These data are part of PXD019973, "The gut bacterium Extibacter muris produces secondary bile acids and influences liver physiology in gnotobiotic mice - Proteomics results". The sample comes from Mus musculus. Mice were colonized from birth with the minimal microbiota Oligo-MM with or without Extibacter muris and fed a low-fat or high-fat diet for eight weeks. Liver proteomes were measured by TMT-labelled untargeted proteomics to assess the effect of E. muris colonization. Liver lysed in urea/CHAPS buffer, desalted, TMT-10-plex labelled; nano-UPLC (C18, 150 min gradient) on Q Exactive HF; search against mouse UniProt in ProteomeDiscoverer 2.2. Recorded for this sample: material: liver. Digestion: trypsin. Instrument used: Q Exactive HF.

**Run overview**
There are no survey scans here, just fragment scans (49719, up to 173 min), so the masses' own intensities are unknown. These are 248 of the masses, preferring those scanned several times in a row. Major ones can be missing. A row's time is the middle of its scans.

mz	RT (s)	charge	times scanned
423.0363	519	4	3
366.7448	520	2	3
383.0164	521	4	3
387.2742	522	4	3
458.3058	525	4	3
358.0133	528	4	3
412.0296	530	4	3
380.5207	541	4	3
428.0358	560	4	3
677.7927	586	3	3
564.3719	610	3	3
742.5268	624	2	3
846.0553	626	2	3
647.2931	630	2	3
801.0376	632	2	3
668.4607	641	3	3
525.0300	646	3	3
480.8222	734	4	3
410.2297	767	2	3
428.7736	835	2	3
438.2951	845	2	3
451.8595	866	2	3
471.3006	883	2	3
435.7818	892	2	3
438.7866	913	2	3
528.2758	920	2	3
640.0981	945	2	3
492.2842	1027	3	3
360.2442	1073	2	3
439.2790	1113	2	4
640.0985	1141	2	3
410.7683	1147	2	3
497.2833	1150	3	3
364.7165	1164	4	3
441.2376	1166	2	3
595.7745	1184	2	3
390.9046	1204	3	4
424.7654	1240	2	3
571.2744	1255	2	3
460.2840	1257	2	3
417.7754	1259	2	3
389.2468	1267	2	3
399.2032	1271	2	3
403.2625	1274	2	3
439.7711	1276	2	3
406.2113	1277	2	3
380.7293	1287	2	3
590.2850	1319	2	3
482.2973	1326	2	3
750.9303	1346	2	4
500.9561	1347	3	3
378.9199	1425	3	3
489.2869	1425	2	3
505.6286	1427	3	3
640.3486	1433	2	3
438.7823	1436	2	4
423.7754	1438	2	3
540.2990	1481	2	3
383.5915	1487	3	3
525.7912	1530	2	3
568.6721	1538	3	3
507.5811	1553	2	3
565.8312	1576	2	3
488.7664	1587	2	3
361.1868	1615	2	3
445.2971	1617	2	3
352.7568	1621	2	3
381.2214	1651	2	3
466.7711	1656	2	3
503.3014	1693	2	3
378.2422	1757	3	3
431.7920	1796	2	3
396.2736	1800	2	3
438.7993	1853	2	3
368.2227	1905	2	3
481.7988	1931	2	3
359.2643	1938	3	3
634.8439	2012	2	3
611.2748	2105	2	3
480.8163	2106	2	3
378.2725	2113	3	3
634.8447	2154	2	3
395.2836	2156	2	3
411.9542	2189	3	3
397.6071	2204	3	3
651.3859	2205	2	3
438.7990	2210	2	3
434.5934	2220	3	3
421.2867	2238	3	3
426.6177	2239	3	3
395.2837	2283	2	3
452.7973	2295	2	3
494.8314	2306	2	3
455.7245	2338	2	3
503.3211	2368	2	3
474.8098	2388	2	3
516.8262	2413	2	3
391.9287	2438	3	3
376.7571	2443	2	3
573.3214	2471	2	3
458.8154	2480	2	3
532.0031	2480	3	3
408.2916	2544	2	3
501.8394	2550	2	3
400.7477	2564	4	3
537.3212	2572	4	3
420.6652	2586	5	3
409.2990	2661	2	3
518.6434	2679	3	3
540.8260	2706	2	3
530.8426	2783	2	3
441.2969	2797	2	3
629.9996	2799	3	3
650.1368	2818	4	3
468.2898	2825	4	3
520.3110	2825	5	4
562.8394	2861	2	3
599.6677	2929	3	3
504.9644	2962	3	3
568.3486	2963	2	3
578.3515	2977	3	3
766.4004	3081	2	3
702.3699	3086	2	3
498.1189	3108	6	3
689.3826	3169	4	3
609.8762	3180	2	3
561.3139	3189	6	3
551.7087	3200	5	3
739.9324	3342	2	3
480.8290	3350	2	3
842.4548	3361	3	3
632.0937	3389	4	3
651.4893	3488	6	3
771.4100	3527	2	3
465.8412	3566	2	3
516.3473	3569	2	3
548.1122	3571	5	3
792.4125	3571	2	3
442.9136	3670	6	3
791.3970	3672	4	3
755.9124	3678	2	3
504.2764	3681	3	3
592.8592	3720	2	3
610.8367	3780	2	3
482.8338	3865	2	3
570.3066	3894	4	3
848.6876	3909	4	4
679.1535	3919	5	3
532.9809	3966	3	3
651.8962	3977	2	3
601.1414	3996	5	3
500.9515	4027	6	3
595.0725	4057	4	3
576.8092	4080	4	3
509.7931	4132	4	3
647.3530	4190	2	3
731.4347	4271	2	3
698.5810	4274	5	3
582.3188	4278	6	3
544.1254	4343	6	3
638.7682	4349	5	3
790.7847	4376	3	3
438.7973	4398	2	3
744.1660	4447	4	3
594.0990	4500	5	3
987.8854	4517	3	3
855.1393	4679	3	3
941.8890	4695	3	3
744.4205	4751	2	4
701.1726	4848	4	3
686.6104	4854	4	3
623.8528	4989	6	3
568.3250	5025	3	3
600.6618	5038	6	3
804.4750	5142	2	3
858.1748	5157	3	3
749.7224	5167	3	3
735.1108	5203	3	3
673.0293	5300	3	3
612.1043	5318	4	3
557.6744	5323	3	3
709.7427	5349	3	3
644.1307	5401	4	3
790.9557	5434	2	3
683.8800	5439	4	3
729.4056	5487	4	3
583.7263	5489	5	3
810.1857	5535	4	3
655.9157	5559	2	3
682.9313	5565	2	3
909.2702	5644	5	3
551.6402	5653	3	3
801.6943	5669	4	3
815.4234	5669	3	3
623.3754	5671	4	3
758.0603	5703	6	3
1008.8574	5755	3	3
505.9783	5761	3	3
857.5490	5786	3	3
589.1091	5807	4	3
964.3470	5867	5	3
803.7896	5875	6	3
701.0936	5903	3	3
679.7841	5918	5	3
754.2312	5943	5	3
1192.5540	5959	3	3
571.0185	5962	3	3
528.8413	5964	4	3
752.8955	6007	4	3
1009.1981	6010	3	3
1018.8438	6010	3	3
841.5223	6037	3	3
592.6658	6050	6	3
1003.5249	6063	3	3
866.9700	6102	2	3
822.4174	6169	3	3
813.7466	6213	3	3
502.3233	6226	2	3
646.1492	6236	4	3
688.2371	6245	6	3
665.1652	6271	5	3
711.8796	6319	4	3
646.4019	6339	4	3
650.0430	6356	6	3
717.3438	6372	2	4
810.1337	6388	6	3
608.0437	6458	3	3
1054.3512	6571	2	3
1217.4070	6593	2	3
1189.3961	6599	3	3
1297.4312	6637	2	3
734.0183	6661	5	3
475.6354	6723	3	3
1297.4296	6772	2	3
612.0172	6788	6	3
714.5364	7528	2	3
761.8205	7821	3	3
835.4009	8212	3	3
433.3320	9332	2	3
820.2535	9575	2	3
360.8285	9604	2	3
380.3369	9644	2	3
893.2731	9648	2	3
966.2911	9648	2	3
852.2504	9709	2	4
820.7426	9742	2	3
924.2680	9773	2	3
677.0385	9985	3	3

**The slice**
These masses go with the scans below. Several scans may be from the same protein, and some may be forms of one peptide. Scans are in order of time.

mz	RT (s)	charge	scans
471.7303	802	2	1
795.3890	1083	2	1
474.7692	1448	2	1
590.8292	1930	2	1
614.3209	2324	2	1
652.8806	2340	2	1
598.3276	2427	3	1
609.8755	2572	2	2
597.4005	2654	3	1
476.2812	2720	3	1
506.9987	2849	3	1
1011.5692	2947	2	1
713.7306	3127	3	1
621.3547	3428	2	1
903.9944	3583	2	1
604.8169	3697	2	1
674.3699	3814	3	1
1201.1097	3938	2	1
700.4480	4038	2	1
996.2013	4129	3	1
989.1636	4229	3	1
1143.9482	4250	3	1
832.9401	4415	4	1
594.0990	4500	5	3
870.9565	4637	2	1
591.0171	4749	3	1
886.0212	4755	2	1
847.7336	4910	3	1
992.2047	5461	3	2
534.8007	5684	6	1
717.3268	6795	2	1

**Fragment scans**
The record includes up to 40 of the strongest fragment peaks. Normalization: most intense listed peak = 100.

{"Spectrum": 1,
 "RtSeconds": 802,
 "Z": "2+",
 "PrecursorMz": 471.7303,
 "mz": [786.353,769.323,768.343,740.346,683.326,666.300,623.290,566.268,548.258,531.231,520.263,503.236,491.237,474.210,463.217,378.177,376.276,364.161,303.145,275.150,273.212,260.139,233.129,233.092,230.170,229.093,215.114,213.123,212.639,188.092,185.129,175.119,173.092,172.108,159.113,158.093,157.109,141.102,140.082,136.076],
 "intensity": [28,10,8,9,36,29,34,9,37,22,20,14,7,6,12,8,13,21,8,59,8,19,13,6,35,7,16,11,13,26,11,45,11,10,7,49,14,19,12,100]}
First choice: RYGGGGYGR, confident
Protein: Serine/arginine-rich splicing factor 2 (Srsf2, Q62093)
Peak assignments:
y1 175.119
y6 566.268
y7 623.290
y8 786.353
b5 491.237
b6 548.258
b8 768.343
y1-H2O 157.109
y1-NH3 158.093
y2-NH3 215.114
y3-NH3 378.177
y8-NH3 769.323
b2-NH3 303.145
b5-NH3 474.210
b6-NH3 531.231
a6 520.263
a8 740.346
precursor-NH3^2+ 463.217
GGGG internal 229.093
imm(Y) 136.076

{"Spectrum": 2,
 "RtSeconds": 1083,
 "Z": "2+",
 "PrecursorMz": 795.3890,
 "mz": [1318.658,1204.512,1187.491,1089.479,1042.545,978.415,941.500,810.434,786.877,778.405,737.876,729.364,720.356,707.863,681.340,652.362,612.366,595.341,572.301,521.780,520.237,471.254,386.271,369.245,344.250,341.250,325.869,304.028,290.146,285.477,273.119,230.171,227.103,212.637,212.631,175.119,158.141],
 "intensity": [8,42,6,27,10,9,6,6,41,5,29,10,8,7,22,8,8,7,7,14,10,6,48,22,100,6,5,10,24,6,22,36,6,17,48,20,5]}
First choice: [+229.1629]-RPEGASNETERD, probable
Protein: Peroxisomal membrane protein PEX14 (Pex14, Q9R0A0)
Peak assignments:
y2 290.146
y4 520.237
y9 978.415
y11 1204.512
b1 386.271
b3 612.366
b7 941.500
b7^2+ 471.254
y2-NH3 273.119
y11-NH3 1187.491
b3-NH3 595.341
b4-NH3 652.362
b6-NH3 810.434
b11-NH3^2+ 720.356
precursor-NH3^2+ 786.877
intact tag 230.171

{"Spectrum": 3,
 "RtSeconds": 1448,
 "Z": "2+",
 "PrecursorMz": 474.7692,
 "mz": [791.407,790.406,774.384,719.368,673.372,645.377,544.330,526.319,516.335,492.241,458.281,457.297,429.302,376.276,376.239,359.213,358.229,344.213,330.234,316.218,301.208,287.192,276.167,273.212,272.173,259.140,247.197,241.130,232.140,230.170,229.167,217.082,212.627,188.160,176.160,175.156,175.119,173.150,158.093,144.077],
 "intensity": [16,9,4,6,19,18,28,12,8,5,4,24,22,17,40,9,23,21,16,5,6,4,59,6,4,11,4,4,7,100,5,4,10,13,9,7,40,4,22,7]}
First choice: [+229.1629]-GGISETR, confident
Protein: Band 4.1-like protein 2 (Epb41l2, O70318) (or a close relative)
Peak assignments:
y1 175.119
y2 276.167
y4 492.241
b1 287.192
b2 344.213
b3 457.297
b4 544.330
b5 673.372
y1-NH3 158.093
y2-NH3 259.140
b4-H2O 526.319
a2 316.218
a3 429.302
a4 516.335
a5 645.377
SE internal 217.082
intact tag 230.170

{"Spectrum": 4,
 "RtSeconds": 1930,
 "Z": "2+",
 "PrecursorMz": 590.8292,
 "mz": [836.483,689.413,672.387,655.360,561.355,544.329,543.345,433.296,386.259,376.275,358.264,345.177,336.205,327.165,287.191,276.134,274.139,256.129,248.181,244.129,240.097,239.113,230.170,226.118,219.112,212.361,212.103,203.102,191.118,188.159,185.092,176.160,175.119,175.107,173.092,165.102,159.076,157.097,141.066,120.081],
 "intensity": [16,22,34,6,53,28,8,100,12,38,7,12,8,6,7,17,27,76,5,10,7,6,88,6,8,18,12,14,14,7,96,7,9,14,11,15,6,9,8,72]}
First choice: TTAAFQQGK[+229.1629], confident
Protein: U1 small nuclear ribonucleoprotein C (Snrpc, Q62241)
Peak assignments:
y1 376.275
y2 433.296
y3 561.355
y4 689.413
y5 836.483
b2 203.102
b3 274.139
b4 345.177
y1-H2O 358.264
y3-H2O 543.345
y3-NH3 544.329
y4-NH3 672.387
b2-H2O 185.092
b3-H2O 256.129
b4-H2O 327.165
a2 175.107
TA internal 173.092
AF-CO internal 191.118
AF internal 219.112
TAA-H2O internal 226.118
TAA internal 244.129
FQ internal 276.134
imm(F) 120.081
intact tag 230.170

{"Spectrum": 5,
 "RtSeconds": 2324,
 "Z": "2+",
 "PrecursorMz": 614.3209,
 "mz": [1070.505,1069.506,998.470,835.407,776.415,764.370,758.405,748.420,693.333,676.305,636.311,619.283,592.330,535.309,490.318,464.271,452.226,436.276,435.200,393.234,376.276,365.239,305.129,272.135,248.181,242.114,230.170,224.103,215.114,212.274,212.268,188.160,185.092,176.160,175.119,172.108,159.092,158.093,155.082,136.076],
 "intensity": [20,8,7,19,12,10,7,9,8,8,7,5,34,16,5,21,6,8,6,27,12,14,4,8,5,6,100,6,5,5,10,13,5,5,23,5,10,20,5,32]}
First choice: [+229.1629]-YAAGPSYGGR, confident
Protein: Lipoma-preferred partner homolog (Lpp, Q8BFW7)
Peak assignments:
y1 175.119
y4 452.226
y6 636.311
y7 693.333
y8 764.370
y9 835.407
b1 393.234
b2 464.271
b3 535.309
b4 592.330
b6 776.415
y1-NH3 158.093
y2-NH3 215.114
y3-NH3 272.135
y4-NH3 435.200
y6-NH3 619.283
y7-NH3 676.305
b6-H2O 758.405
a1 365.239
a2 436.276
a6 748.420
GP internal 155.082
PS internal 185.092
GPS-H2O internal 224.103
GPS internal 242.114
imm(Y) 136.076
intact tag 230.170

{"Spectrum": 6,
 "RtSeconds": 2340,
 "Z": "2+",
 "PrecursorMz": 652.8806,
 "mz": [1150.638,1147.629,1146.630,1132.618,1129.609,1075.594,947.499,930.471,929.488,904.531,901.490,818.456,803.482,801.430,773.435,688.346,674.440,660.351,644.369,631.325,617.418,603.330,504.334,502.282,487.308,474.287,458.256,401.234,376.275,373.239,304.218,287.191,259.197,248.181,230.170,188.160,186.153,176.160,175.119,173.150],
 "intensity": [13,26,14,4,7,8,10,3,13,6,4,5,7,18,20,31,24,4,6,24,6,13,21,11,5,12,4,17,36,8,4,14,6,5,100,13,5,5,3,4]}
First choice: [+229.1629]-GNTEGLQK[+229.1629], confident
Protein: Apolipoprotein A-IV (Apoa4, P06728)
Peak assignments:
y1 376.275
y2 504.334
y3 617.418
y4 674.440
y5 803.482
y6 904.531
b1 287.191
b2 401.234
b3 502.282
b4 631.325
b5 688.346
b6 801.430
b7 929.488
y2-NH3 487.308
a1 259.197
a2 373.239
a3 474.287
a4 603.330
a5 660.351
a6 773.435
a7 901.490
precursor-NH3^2+ 644.369
intact tag 230.170

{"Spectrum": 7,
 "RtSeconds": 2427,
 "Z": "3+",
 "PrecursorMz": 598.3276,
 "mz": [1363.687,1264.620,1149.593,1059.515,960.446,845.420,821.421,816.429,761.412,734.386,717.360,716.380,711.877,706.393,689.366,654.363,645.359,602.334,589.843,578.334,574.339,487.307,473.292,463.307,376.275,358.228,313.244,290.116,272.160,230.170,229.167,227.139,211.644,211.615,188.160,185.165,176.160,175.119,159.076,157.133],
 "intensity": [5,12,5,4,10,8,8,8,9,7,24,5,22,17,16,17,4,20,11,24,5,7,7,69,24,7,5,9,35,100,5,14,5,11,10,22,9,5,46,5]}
First choice: SALVDEK[+229.1629]DQDSK[+229.1629], confident
Protein: Glutaredoxin-related protein 5, mitochondrial (Glrx5, Q80Y14)
Peak assignments:
y1 376.275
y2 463.307
y3 578.334
y4 706.393
y5 821.421
y6^2+ 589.843
y7^2+ 654.363
y8^2+ 711.877
y9^2+ 761.412
b2 159.076
b3 272.160
y4-NH3 689.366
y7-H2O^2+ 645.359
K[+229.1629]D internal 473.292
EK[+229.1629] internal 487.307
DEK[+229.1629] internal 602.334
K[+229.1629]DQD internal 716.380
DEK[+229.1629]D internal 717.360
intact tag 230.170

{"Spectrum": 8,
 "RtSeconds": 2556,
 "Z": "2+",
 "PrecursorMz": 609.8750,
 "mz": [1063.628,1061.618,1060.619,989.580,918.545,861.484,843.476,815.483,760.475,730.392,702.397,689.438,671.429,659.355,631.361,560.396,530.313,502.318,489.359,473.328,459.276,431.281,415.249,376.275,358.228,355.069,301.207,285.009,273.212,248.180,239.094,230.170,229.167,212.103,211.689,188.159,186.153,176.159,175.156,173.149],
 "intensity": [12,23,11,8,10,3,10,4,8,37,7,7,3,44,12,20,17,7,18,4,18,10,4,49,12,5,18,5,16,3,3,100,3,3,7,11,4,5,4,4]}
First choice: [+229.1629]-AGTAEAIK[+229.1629], confident
Protein: Glutamine amidotransferase-like class 1 domain-containing protein 3, mitochondrial (Gatd3, Q9D172)
Peak assignments:
y1 376.275
y2 489.359
y3 560.396
y4 689.438
y5 760.475
y7 918.545
b1 301.207
b2 358.228
b3 459.276
b4 530.313
b5 659.355
b6 730.392
b7 843.476
y4-H2O 671.429
a1 273.212
a3 431.281
a4 502.318
a5 631.361
a6 702.397
a7 815.483
intact tag 230.170

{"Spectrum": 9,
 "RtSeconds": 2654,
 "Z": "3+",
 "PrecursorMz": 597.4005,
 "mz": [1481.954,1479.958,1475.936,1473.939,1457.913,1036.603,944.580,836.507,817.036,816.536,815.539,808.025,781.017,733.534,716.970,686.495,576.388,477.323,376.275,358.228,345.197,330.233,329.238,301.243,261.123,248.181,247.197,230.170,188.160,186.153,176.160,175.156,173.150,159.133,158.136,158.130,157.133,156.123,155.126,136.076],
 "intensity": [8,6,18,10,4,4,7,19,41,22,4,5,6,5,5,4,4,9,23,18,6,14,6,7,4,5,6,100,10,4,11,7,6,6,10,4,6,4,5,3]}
First choice: [+229.1629]-VK[+229.1629]EEIK[+229.1629]K[+229.1629], probable
Protein: Apolipoprotein A-IV (Apoa4, P06728)
Peak assignments:
y1 376.275
y2 733.534
b1 329.238
b2 686.495
b3 815.539
b4 944.580
a1 301.243
intact tag 230.170

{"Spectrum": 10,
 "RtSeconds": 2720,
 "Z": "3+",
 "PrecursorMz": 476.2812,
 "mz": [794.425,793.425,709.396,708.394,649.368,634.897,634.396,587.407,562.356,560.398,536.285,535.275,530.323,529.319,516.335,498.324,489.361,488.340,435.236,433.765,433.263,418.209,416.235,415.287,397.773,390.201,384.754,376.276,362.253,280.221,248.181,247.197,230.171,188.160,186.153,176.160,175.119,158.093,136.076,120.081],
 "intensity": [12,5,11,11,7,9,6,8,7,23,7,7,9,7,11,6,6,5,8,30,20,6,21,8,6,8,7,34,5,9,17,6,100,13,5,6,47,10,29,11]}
First choice: [+229.1629]-KGTVYLTPYR, possible; or K[+229.1629]GTVYLTPYR, unlikely
Protein: WW domain-binding protein 2 (Wbp2, P97765)
Peak assignments, assuming the first:
y1 175.119
y3 435.236
y4 536.285
y5 649.368
b2 415.287
b3 516.335
y1-NH3 158.093
y3-NH3 418.209
y6-H2O 794.425
b3-H2O 498.324
a3 488.340
imm(Y) 136.076
intact tag 230.171

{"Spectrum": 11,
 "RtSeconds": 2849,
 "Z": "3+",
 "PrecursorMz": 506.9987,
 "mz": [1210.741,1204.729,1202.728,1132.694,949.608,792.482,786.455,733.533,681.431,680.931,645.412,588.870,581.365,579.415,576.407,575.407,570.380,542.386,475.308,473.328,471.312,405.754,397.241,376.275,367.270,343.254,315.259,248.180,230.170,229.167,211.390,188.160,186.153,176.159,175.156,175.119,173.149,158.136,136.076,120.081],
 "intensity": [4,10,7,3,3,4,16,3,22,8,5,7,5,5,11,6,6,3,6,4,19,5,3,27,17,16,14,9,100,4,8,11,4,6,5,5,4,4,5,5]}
First choice: [+229.1629]-LQVTDK[+229.1629]K[+229.1629], confident
Protein: Leucine-rich repeat flightless-interacting protein 1 (Lrrfip1, Q3UZ39)
Peak assignments:
y1 376.275
y2 733.533
y2^2+ 367.270
y4 949.608
y4^2+ 475.308
y6^2+ 588.870
b1 343.254
b2 471.312
b3 570.380
b5 786.455
a1 315.259
a3 542.386
intact tag 230.170

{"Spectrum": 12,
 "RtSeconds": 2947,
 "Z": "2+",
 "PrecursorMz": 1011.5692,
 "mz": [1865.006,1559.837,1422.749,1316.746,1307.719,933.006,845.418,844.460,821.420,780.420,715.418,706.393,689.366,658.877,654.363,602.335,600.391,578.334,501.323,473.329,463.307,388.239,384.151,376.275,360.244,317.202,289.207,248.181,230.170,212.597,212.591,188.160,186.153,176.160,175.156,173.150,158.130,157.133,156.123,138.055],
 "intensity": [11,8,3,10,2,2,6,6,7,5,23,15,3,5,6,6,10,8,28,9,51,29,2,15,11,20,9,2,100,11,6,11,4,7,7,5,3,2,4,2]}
Relative to scan 7, the neutral mass is about 229.16 Da heavier. The peaks in common include scan 7's y1, y2, y3, y4, y5 and y7^2+. Moved by the same mass: scan 7's b2 to 388.239, b3 to 501.323.
First choice: [+229.1629]-SALVDEK[+229.1629]DQDSK[+229.1629], confident
Protein: Glutaredoxin-related protein 5, mitochondrial (Glrx5, Q80Y14)
Peak assignments:
y1 376.275
y2 463.307
y3 578.334
y4 706.393
y5 821.420
y7 1307.719
y7^2+ 654.363
y8 1422.749
b1 317.202
b2 388.239
b3 501.323
b4 600.391
b5 715.418
b6 844.460
b8 1316.746
b8^2+ 658.877
b10 1559.837
b10^2+ 780.420
y4-NH3 689.366
a1 289.207
a2 360.244
a3 473.329
DEK[+229.1629] internal 602.335
intact tag 230.170

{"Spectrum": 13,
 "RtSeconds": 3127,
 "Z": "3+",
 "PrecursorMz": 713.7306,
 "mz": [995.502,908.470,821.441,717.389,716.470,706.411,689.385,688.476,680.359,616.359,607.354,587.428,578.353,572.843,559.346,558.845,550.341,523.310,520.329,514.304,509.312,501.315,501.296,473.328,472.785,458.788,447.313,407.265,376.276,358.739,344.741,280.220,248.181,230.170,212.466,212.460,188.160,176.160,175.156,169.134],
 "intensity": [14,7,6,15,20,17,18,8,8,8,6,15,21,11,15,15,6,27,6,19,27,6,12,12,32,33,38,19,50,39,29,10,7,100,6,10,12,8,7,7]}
First choice: [+229.1629]-K[+229.1629]EPMTVSSDQMAK[+229.1629], confident
Protein: Carbonic anhydrase 3 (Ca3, P16015)
Peak assignments:
y1 376.276
y2 447.313
y3 578.353
y4 706.411
y5 821.441
y6 908.470
y7 995.502
b1 587.428
b2 716.470
b2^2+ 358.739
b3^2+ 407.265
b4^2+ 472.785
b5^2+ 523.310
b6^2+ 572.843
b7^2+ 616.359
b9^2+ 717.389
y4-NH3 689.385
b5-H2O^2+ 514.304
b7-H2O^2+ 607.354
a2 688.476
intact tag 230.170

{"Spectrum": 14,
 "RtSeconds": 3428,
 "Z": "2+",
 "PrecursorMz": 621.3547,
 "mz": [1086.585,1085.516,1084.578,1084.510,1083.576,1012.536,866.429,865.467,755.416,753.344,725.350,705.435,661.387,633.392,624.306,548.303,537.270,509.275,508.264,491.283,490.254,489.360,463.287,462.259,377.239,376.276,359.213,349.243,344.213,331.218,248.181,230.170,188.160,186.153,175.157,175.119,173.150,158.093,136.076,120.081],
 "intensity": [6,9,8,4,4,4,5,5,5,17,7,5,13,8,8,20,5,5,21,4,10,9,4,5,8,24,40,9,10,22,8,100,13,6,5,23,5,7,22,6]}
First choice: HQASISELK[+229.1629], likely
Protein: Band 4.1-like protein 2 (Epb41l2, O70318), if the peptide is right
Peak assignments:
y1 376.276
y2 489.360
y4 705.435
b5 537.270
b6 624.306
b7 753.344
b8 866.429
y4-H2O^2+ 344.213
a7 725.350
intact tag 230.170

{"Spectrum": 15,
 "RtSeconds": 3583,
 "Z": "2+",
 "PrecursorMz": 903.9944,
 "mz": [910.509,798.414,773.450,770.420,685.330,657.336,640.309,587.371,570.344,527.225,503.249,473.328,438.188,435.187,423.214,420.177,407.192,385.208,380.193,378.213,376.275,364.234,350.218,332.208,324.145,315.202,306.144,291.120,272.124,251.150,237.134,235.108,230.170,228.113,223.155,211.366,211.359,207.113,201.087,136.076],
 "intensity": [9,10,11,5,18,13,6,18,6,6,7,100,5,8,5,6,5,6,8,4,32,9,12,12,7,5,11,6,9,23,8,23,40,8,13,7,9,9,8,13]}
First choice: YAAELHLVHWNPK[+229.1629], confident
Protein: Carbonic anhydrase 3 (Ca3, P16015)
Peak assignments:
y1 376.275
y2 473.328
y3 587.371
y4 773.450
y5 910.509
b2 235.108
b3 306.144
b4 435.187
b6 685.330
b7 798.414
y3-NH3 570.344
a2 207.113
a4 407.192
a6 657.336
a7 770.420
AE internal 201.087
LH-CO internal 223.155
VH internal 237.134
LH internal 251.150
AAE internal 272.124
HW internal 324.145
HLV internal 350.218
LHL internal 364.234
ELH internal 380.193
AAEL internal 385.208
VHW internal 423.214
HWN internal 438.188
imm(Y) 136.076
intact tag 230.170

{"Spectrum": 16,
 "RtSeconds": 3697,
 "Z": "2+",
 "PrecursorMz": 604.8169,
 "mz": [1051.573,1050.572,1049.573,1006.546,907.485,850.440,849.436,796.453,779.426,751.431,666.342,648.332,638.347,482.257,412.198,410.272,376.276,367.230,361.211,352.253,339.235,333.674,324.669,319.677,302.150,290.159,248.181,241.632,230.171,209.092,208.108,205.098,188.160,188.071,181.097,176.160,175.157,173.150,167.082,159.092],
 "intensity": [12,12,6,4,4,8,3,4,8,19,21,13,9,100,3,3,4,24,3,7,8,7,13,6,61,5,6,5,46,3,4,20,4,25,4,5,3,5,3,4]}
First choice: [+229.1629]-HDPSLQPW, confident
Protein: Carbonic anhydrase 3 (Ca3, P16015)
Peak assignments:
y1 205.098
y2 302.150
b1 367.230
b2 482.257
b4 666.342
b4^2+ 333.674
b5 779.426
b6 907.485
y3-H2O 412.198
b4-H2O 648.332
b4-H2O^2+ 324.669
a1 339.235
a4 638.347
a5 751.431
imm(W) 159.092
intact tag 230.171

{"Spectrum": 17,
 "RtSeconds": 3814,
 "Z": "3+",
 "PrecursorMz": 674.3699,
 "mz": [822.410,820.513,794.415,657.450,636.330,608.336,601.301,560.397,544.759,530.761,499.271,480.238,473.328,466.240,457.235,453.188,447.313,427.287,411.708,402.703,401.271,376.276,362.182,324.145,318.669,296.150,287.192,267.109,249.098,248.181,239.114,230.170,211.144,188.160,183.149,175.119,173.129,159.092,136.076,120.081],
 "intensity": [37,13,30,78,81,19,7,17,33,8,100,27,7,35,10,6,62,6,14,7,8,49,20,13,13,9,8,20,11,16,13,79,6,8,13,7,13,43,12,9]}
First choice: [+229.1629]-GPDHWHELYPIAK[+229.1629], confident
Protein: Carbonic anhydrase 3 (Ca3, P16015)
Peak assignments:
y1 376.276
y2 447.313
y3 560.397
y4 657.450
y5 820.513
b1 287.192
b3 499.271
b4 636.330
b4^2+ 318.669
b5 822.410
b5^2+ 411.708
b6^2+ 480.238
b7^2+ 544.759
b8^2+ 601.301
b5-H2O^2+ 402.703
a4 608.336
a5 794.415
PI-CO internal 183.149
PI internal 211.144
HE-CO internal 239.114
HE-H2O internal 249.098
HE internal 267.109
HW-CO internal 296.150
HW internal 324.145
WHE internal 453.188
imm(Y) 136.076
imm(W) 159.092
intact tag 230.170

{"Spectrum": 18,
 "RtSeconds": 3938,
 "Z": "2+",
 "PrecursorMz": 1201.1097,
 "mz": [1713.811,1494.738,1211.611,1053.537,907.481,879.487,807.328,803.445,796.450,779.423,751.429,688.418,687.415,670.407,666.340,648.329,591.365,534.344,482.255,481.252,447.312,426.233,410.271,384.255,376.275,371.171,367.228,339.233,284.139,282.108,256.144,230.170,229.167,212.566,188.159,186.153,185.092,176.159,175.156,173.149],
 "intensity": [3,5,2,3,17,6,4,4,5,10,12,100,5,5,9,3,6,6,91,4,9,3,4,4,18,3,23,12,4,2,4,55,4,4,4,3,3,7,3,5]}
Relative to scan 16, the neutral mass is about 1192.59 Da heavier. Recurring here: that scan's b1, b2, b4, b5 and b6. Shifted by that mass: that scan's y2 to 1494.738 (y12 here).
First choice: [+229.1629]-HDPSLQPWSASYDPGSAK[+229.1629], confident
Protein: Carbonic anhydrase 3 (Ca3, P16015)
Peak assignments:
y1 376.275
y2 447.312
y3 534.344
y4 591.365
y5 688.418
y6 803.445
y8 1053.537
y10 1211.611
y12 1494.738
b1 367.228
b2 482.255
b4 666.340
b5 779.423
b6 907.481
b13 1713.811
y5-H2O 670.407
b4-H2O 648.329
a1 339.233
a5 751.429
a6 879.487
PS internal 185.092
PW-CO internal 256.144
PW internal 284.139
PWS internal 371.171
PSLQ internal 426.233
intact tag 230.170

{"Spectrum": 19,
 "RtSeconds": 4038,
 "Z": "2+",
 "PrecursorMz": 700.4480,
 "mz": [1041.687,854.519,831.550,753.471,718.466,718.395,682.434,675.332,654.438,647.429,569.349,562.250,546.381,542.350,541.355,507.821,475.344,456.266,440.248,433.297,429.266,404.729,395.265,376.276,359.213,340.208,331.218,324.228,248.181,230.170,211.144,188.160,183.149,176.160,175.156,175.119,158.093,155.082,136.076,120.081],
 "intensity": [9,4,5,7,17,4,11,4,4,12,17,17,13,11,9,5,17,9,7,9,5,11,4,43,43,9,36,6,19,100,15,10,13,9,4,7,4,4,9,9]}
First choice: [+229.1629]-EPLIATAVK[+229.1629], confident
Protein: Peroxisomal membrane protein PEX14 (Pex14, Q9R0A0)
Peak assignments:
y1 376.276
y2 475.344
y3 546.381
y4 647.429
y5 718.466
y6 831.550
y8 1041.687
b1 359.213
b2 456.266
b3 569.349
b4 682.434
b5 753.471
b6 854.519
a1 331.218
a3 541.355
a4 654.438
PL-CO internal 183.149
PL internal 211.144
PLI internal 324.228
PLIA internal 395.265
intact tag 230.170

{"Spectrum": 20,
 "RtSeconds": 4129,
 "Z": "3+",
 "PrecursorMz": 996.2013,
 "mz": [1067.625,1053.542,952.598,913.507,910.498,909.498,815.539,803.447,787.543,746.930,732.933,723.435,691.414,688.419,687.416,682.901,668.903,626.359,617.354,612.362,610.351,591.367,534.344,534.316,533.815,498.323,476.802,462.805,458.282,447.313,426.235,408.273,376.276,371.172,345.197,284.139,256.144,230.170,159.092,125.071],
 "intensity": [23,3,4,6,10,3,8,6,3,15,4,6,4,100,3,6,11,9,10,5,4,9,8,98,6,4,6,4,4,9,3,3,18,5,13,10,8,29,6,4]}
Against scan 18, the neutral mass is about 585.38 Da heavier. Recurring here: scan 18's y1, y2, y3, y4, y5, y6 and y8. Moved by the same mass: scan 18's b1 to 952.598 (b4 here), b2 to 1067.625 (b5 here).
First choice: [+229.1629]-DIK[+229.1629]HDPSLQPWSASYDPGSAK[+229.1629], confident
Protein: Carbonic anhydrase 3 (Ca3, P16015)
Peak assignments:
y1 376.276
y2 447.313
y3 534.344
y4 591.367
y5 688.419
y6 803.447
y8 1053.542
b1 345.197
b2 458.282
b3 815.539
b3^2+ 408.273
b4 952.598
b4^2+ 476.802
b5 1067.625
b5^2+ 534.316
b7^2+ 626.359
b8^2+ 682.901
b9^2+ 746.930
b7-H2O^2+ 617.354
a3 787.543
PW-CO internal 256.144
PW internal 284.139
PWS internal 371.172
PSLQ internal 426.235
K[+229.1629]HD internal 610.351
IK[+229.1629]HD internal 723.435
imm(W) 159.092
intact tag 230.170

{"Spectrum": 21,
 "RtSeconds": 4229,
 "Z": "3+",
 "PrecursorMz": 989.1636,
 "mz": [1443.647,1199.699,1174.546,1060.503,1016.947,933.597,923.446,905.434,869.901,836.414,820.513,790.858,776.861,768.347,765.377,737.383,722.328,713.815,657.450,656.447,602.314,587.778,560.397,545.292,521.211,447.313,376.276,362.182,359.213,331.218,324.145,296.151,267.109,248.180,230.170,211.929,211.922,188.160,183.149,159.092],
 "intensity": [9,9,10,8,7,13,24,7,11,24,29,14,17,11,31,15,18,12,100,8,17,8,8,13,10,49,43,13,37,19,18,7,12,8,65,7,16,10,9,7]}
Against scan 17, the neutral mass is about 944.38 Da heavier. The peaks in common include that scan's y1, y2, y3, y4 and y5. Shifted by that mass, divided by the ion's charge: that scan's b3 to 1443.647 (b11 here), b4^2+ to 790.858 (b12^2+ here), b7^2+ to 1016.947 (b15^2+ here).
First choice: [+229.1629]-EWGYASHNGPDHWHELYPIAK[+229.1629], confident
Protein: Carbonic anhydrase 3 (Ca3, P16015)
Peak assignments:
y1 376.276
y2 447.313
y3 560.397
y4 657.450
y5 820.513
y6 933.597
y8 1199.699
b1 359.213
b2 545.292
b3 602.314
b4 765.377
b5 836.414
b6 923.446
b7 1060.503
b8 1174.546
b8^2+ 587.778
b11 1443.647
b11^2+ 722.328
b12^2+ 790.858
b15^2+ 1016.947
b6-H2O 905.434
b11-NH3^2+ 713.815
a1 331.218
a4 737.383
HE internal 267.109
HW-CO internal 296.151
HW internal 324.145
imm(W) 159.092
intact tag 230.170

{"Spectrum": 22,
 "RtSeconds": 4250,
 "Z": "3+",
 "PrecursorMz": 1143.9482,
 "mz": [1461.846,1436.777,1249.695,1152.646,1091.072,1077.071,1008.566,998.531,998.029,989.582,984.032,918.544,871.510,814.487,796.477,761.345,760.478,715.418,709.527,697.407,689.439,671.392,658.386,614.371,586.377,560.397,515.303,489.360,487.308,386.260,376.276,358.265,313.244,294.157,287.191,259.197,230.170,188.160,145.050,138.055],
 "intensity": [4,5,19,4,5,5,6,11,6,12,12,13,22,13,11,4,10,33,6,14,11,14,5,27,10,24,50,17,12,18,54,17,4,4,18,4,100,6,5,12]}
Relative to scan 8, this peptide measures about 2211.09 Da heavier. Shared peaks include that scan's y1, y2, y3, y4, y5 and y7.
First choice: [+229.1629]-GVEVTVGHEQEEGGK[+229.1629]WPYAGTAEAIK[+229.1629], confident
Protein: Glutamine amidotransferase-like class 1 domain-containing protein 3, mitochondrial (Gatd3, Q9D172)
Peak assignments:
y1 376.276
y2 489.360
y3 560.397
y4 689.439
y5 760.478
y7 918.544
y8 989.582
y9 1152.646
y10 1249.695
b1 287.191
b2 386.260
b3 515.303
b4 614.371
b5 715.418
b6 814.487
b7 871.510
b8 1008.566
b15^2+ 998.029
b16^2+ 1091.072
b5-H2O 697.407
b6-H2O 796.477
a1 259.197
a2 358.265
a3 487.308
a4 586.377
VGH internal 294.157
GGK[+229.1629]W internal 658.386
intact tag 230.170
b15^2+ isotope 998.531

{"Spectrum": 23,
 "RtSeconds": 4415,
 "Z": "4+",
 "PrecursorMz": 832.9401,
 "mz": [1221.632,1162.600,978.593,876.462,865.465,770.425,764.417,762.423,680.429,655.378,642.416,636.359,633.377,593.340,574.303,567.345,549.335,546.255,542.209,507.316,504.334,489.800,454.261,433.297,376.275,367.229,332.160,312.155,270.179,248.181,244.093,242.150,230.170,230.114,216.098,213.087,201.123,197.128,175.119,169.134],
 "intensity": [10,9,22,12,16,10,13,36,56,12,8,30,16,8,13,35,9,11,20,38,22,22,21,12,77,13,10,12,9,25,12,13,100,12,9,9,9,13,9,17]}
First choice: LQEHLK[+229.1629]PYAVDLQDQINTQTQEMK[+229.1629], probable
Protein: Apolipoprotein A-IV (Apoa4, P06728)
Peak assignments:
y1 376.275
y2 507.316
y3 636.359
y4 764.417
y5 865.465
b2 242.150
b6 978.593
b6^2+ 489.800
b9^2+ 655.378
b11^2+ 762.423
PYA internal 332.160
PYAVD internal 546.255
intact tag 230.170

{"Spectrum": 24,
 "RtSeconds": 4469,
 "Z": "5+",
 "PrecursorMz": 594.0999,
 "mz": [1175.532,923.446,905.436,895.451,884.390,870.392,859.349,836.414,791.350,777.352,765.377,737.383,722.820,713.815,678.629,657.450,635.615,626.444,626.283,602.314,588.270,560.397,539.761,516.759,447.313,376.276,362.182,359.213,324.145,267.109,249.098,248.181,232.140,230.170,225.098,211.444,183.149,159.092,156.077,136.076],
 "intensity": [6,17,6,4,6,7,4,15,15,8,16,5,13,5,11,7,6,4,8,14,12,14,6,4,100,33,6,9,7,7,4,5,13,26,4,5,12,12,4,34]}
Against scan 21, the neutral mass is about 0.99 Da heavier. The peaks in common include that scan's b3, b4, b5, b6, y1, y2, y3 and y4. Moved by the same mass, divided by the ion's charge: scan 21's b8 to 1175.532, b8^2+ to 588.270, b11^2+ to 722.820, b12^2+ to 791.350.
First choice: [+229.1629]-EWGYASHN[+0.9840]GPDHWHELYPIAK[+229.1629], confident
Protein: Carbonic anhydrase 3 (Ca3, P16015)
Peak assignments:
y1 376.276
y2 447.313
y3 560.397
y4 657.450
b1 359.213
b3 602.314
b4 765.377
b5 836.414
b6 923.446
b8 1175.532
b8^2+ 588.270
b11^2+ 722.820
b12^2+ 791.350
b13^2+ 884.390
b14^3+ 635.615
b15^3+ 678.629
b6-H2O 905.436
b11-H2O^2+ 713.815
a4 737.383
a6 895.451
SH internal 225.098
HE-H2O internal 249.098
HE internal 267.109
HW internal 324.145
imm(Y) 136.076
imm(W) 159.092
intact tag 230.170

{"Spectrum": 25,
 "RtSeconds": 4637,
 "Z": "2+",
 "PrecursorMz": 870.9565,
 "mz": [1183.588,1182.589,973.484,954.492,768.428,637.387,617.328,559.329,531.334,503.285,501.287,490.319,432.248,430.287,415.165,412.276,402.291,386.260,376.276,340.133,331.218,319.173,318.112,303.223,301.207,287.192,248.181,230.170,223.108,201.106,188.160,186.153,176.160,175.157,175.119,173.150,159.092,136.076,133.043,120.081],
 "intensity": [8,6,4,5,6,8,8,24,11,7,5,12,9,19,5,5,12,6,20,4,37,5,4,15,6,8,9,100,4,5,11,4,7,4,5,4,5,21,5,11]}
First choice: [+229.1629]-TVEPMGEMFNK[+229.1629], confident
Protein: Apolipoprotein A-IV (Apoa4, P06728)
Peak assignments:
y1 376.276
y2 490.319
y3 637.387
y4 768.428
y6 954.492
y8 1182.589
b1 331.218
b2 430.287
b3 559.329
b7 973.484
b2-H2O 412.276
a1 303.223
a2 402.291
a3 531.334
MGE internal 318.112
EPMG internal 415.165
imm(F) 120.081
intact tag 230.170
y8 isotope 1183.588

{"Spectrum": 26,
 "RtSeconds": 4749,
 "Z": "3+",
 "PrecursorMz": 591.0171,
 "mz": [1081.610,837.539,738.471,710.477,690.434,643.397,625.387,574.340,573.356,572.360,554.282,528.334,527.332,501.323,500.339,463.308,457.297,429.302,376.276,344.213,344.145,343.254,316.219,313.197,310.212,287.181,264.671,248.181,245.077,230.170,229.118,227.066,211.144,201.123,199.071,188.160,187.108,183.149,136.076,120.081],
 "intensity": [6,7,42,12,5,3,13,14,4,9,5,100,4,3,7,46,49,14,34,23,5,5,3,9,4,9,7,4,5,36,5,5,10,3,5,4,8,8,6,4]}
First choice: [+229.1629]-NLAPLVEDVQSK[+229.1629], confident
Protein: Apolipoprotein A-IV (Apoa4, P06728)
Peak assignments:
y1 376.276
y2 463.308
y4 690.434
b1 344.213
b2 457.297
b3 528.334
b4 625.387
b5 738.471
b6 837.539
b8 1081.610
y3-H2O 573.356
y3-NH3 574.340
y3-H2O^2+ 287.181
a1 316.219
a2 429.302
a3 500.339
a5 710.477
PL-CO internal 183.149
VE-CO internal 201.123
PL internal 211.144
ED-H2O internal 227.066
VE internal 229.118
ED internal 245.077
PLV internal 310.212
VED internal 344.145
PLVED internal 554.282
intact tag 230.170

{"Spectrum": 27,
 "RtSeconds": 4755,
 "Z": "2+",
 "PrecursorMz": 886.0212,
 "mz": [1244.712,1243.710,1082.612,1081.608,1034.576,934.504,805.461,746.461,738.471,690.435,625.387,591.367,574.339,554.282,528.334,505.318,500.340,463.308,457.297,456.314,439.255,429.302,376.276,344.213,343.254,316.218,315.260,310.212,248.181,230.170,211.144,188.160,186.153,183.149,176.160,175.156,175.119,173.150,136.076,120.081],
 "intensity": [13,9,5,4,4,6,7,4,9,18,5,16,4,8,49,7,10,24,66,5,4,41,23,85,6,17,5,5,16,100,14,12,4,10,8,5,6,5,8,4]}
The same neutral mass as scan 26, at another charge and at about the same time. The peaks in common include that scan's b2, b3, b4, b5, b8, y1, y2 and y4.
First choice: [+229.1629]-NLAPLVEDVQSK[+229.1629], confident
Protein: Apolipoprotein A-IV (Apoa4, P06728)
Peak assignments:
y1 376.276
y2 463.308
y3 591.367
y4 690.435
y5 805.461
y6 934.504
y9 1243.710
b1 344.213
b2 457.297
b3 528.334
b4 625.387
b5 738.471
b8 1081.608
y3-NH3 574.339
a1 316.218
a2 429.302
a3 500.340
PL-CO internal 183.149
PL internal 211.144
PLV internal 310.212
PLVE internal 439.255
PLVED internal 554.282
intact tag 230.170
b8 isotope 1082.612
y9 isotope 1244.712

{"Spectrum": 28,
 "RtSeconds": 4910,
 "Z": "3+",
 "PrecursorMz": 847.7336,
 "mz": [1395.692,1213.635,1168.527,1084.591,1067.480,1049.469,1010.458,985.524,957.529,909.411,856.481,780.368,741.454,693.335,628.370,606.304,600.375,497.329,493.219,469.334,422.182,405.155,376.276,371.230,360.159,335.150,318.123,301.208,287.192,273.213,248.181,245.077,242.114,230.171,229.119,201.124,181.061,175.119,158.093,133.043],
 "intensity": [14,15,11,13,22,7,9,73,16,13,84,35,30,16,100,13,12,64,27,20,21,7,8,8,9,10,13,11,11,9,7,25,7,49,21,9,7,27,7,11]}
First choice: [+229.1629]-GPIMLDEVEC[+57.0215]TGTESSLASC[+57.0215]R, confident
Protein: Galectin-3-binding protein (Lgals3bp, Q07797)
Peak assignments:
y1 175.119
y2 335.150
y3 422.182
y4 493.219
y5 606.304
y6 693.335
y7 780.368
y8 909.411
y9 1010.458
y10 1067.480
y11 1168.527
b1 287.192
b3 497.329
b4 628.370
b5 741.454
b6 856.481
b7 985.524
b8 1084.591
b9 1213.635
y1-NH3 158.093
y2-NH3 318.123
y3-NH3 405.155
y10-H2O 1049.469
a3 469.334
a4 600.375
a7 957.529
SL internal 201.124
LD internal 229.119
DE internal 245.077
MLD internal 360.159
imm(C(cam)) 133.043
intact tag 230.171

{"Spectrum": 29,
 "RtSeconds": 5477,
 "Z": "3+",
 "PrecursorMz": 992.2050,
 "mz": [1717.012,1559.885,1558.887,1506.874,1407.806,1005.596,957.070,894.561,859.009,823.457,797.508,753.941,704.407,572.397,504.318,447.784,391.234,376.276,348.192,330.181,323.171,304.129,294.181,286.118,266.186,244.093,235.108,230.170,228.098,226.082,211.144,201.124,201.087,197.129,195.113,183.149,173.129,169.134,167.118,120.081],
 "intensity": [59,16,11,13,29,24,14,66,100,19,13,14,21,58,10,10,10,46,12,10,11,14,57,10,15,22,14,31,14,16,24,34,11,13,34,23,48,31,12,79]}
First choice: SLFSSAENEPPVPLVGNWRPPQPVK[+229.1629], probable
Protein: Carbonic anhydrase 3 (Ca3, P16015)
Peak assignments:
y1 376.276
y3 572.397
y5 797.508
y6 894.561
y6^2+ 447.784
y10 1407.806
y10^2+ 704.407
y11 1506.874
y11^2+ 753.941
y13 1717.012
y13^2+ 859.009
y15^2+ 957.070
y16^2+ 1005.596
b2 201.124
b3 348.192
b3-H2O 330.181
a2 173.129
PP-CO internal 167.118
PV-CO internal 169.134
PL-CO internal 183.149
PP internal 195.113
PV internal 197.129
AE internal 201.087
PL internal 211.144
EN-H2O internal 226.082
FS internal 235.108
EN internal 244.093
PPV internal 294.181
PPQ internal 323.171
PPVP internal 391.234
PPVPL internal 504.318
imm(F) 120.081
intact tag 230.170

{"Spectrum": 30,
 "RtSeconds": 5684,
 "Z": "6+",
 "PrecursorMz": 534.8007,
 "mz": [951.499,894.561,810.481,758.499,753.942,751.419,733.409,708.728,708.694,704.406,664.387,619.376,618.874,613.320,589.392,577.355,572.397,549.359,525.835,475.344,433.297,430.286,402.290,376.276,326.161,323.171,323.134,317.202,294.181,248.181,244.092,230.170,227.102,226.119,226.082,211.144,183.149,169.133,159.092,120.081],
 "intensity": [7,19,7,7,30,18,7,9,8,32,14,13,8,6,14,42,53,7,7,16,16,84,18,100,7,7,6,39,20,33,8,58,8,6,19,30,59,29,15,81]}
Against scan 29, the neutral mass is about 229.17 Da heavier. The peaks in common include scan 29's y1, y3, y6, y10^2+ and y11^2+. Shifted by that mass: scan 29's b2 to 430.286, b3 to 577.355.
First choice: [+229.1629]-SLFSSAENEPPVPLVGNWRPPQPVK[+229.1629], confident
Protein: Carbonic anhydrase 3 (Ca3, P16015)
Peak assignments:
y1 376.276
y2 475.344
y3 572.397
y6 894.561
y7^2+ 525.835
y8^2+ 618.874
y10^2+ 704.406
y11^2+ 753.942
y12^2+ 810.481
b1 317.202
b2 430.286
b3 577.355
b4 664.387
b5 751.419
b7 951.499
b5-H2O 733.409
a2 402.290
a3 549.359
PL-CO internal 183.149
PL internal 211.144
EN-H2O internal 226.082
PQ internal 226.119
EP internal 227.102
EN internal 244.092
PPV internal 294.181
PPQ internal 323.171
imm(F) 120.081
imm(W) 159.092
intact tag 230.170

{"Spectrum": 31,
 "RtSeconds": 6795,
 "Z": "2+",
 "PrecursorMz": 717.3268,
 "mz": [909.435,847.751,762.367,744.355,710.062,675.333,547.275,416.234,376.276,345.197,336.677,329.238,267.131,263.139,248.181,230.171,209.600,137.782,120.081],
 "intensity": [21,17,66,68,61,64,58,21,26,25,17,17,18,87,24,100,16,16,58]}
First choice: [+229.1629]-DAMQSFMMPF, confident
Protein: WW domain-binding protein 2 (Wbp2, P97765)
Peak assignments:
y2 263.139
b1 345.197
b2 416.234
b3 547.275
b4 675.333
b5 762.367
b6 909.435
b5-H2O 744.355
imm(F) 120.081
intact tag 230.171

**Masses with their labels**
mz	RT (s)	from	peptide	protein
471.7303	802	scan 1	RYGGGGYGR	Srsf2
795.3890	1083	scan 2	[+229.1629]-RPEGASNETERD	Pex14
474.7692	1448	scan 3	[+229.1629]-GGISETR	Epb41l2 (or a close relative)
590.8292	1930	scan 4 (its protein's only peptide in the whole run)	TTAAFQQGK[+229.1629]	Snrpc (rests on one peptide)
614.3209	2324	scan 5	[+229.1629]-YAAGPSYGGR	Lpp
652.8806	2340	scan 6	[+229.1629]-GNTEGLQK[+229.1629]	Apoa4
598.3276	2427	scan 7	SALVDEK[+229.1629]DQDSK[+229.1629]	Glrx5
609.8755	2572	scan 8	[+229.1629]-AGTAEAIK[+229.1629]	Gatd3
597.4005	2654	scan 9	[+229.1629]-VK[+229.1629]EEIK[+229.1629]K[+229.1629]	Apoa4
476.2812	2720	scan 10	[+229.1629]-KGTVYLTPYR (site uncertain)	Wbp2
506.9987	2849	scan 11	[+229.1629]-LQVTDK[+229.1629]K[+229.1629]	Lrrfip1
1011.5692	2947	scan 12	[+229.1629]-SALVDEK[+229.1629]DQDSK[+229.1629]	Glrx5
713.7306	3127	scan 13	[+229.1629]-K[+229.1629]EPMTVSSDQMAK[+229.1629]	Ca3
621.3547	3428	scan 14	HQASISELK[+229.1629] (uncertain)	Epb41l2, if the peptide is right
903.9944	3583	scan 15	YAAELHLVHWNPK[+229.1629]	Ca3
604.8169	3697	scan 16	[+229.1629]-HDPSLQPW	Ca3
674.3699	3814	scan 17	[+229.1629]-GPDHWHELYPIAK[+229.1629]	Ca3
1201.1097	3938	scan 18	[+229.1629]-HDPSLQPWSASYDPGSAK[+229.1629]	Ca3
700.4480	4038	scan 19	[+229.1629]-EPLIATAVK[+229.1629]	Pex14
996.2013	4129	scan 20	[+229.1629]-DIK[+229.1629]HDPSLQPWSASYDPGSAK[+229.1629]	Ca3
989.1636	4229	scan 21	[+229.1629]-EWGYASHNGPDHWHELYPIAK[+229.1629]	Ca3
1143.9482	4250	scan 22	[+229.1629]-GVEVTVGHEQEEGGK[+229.1629]WPYAGTAEAIK[+229.1629]	Gatd3
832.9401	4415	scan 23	LQEHLK[+229.1629]PYAVDLQDQINTQTQEMK[+229.1629]	Apoa4
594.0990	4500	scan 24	[+229.1629]-EWGYASHN[+0.9840]GPDHWHELYPIAK[+229.1629]	Ca3
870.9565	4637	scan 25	[+229.1629]-TVEPMGEMFNK[+229.1629]	Apoa4
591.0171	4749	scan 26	[+229.1629]-NLAPLVEDVQSK[+229.1629]	Apoa4
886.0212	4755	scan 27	[+229.1629]-NLAPLVEDVQSK[+229.1629]	Apoa4
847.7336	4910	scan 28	[+229.1629]-GPIMLDEVEC[+57.0215]TGTESSLASC[+57.0215]R	Lgals3bp
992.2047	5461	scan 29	SLFSSAENEPPVPLVGNWRPPQPVK[+229.1629]	Ca3
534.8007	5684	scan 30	[+229.1629]-SLFSSAENEPPVPLVGNWRPPQPVK[+229.1629]	Ca3
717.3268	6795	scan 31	[+229.1629]-DAMQSFMMPF	Wbp2

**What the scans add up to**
- Scans 2 and 19: 2 peptides of Peroxisomal membrane protein PEX14 (Pex14, Q9R0A0). These scans cover residues 26-34 and 365-376 of its 376 residues.
- Scans 6, 9, 23, 25, 26 and 27: 5 peptides of Apolipoprotein A-IV (Apoa4, P06728). These scans cover residues 98-104, 131-154, 266-277, 280-287 and 306-316 of its 395 residues.
- Scans 8 and 22: 2 peptides of Glutamine amidotransferase-like class 1 domain-containing protein 3, mitochondrial (Gatd3, Q9D172). These scans cover residues 187-212 of its 266 residues.
- Scans 10 and 31: 2 peptides of WW domain-binding protein 2 (Wbp2, P97765). These scans cover residues 47-56 and 65-74 of its 261 residues.
- Scans 13, 15, 16, 17, 18, 20, 21, 24, 29 and 30: 8 peptides of Carbonic anhydrase 3 (Ca3, P16015). These scans cover residues 4-24, 37-57, 114-126, 212-224 and 227-251 of its 260 residues.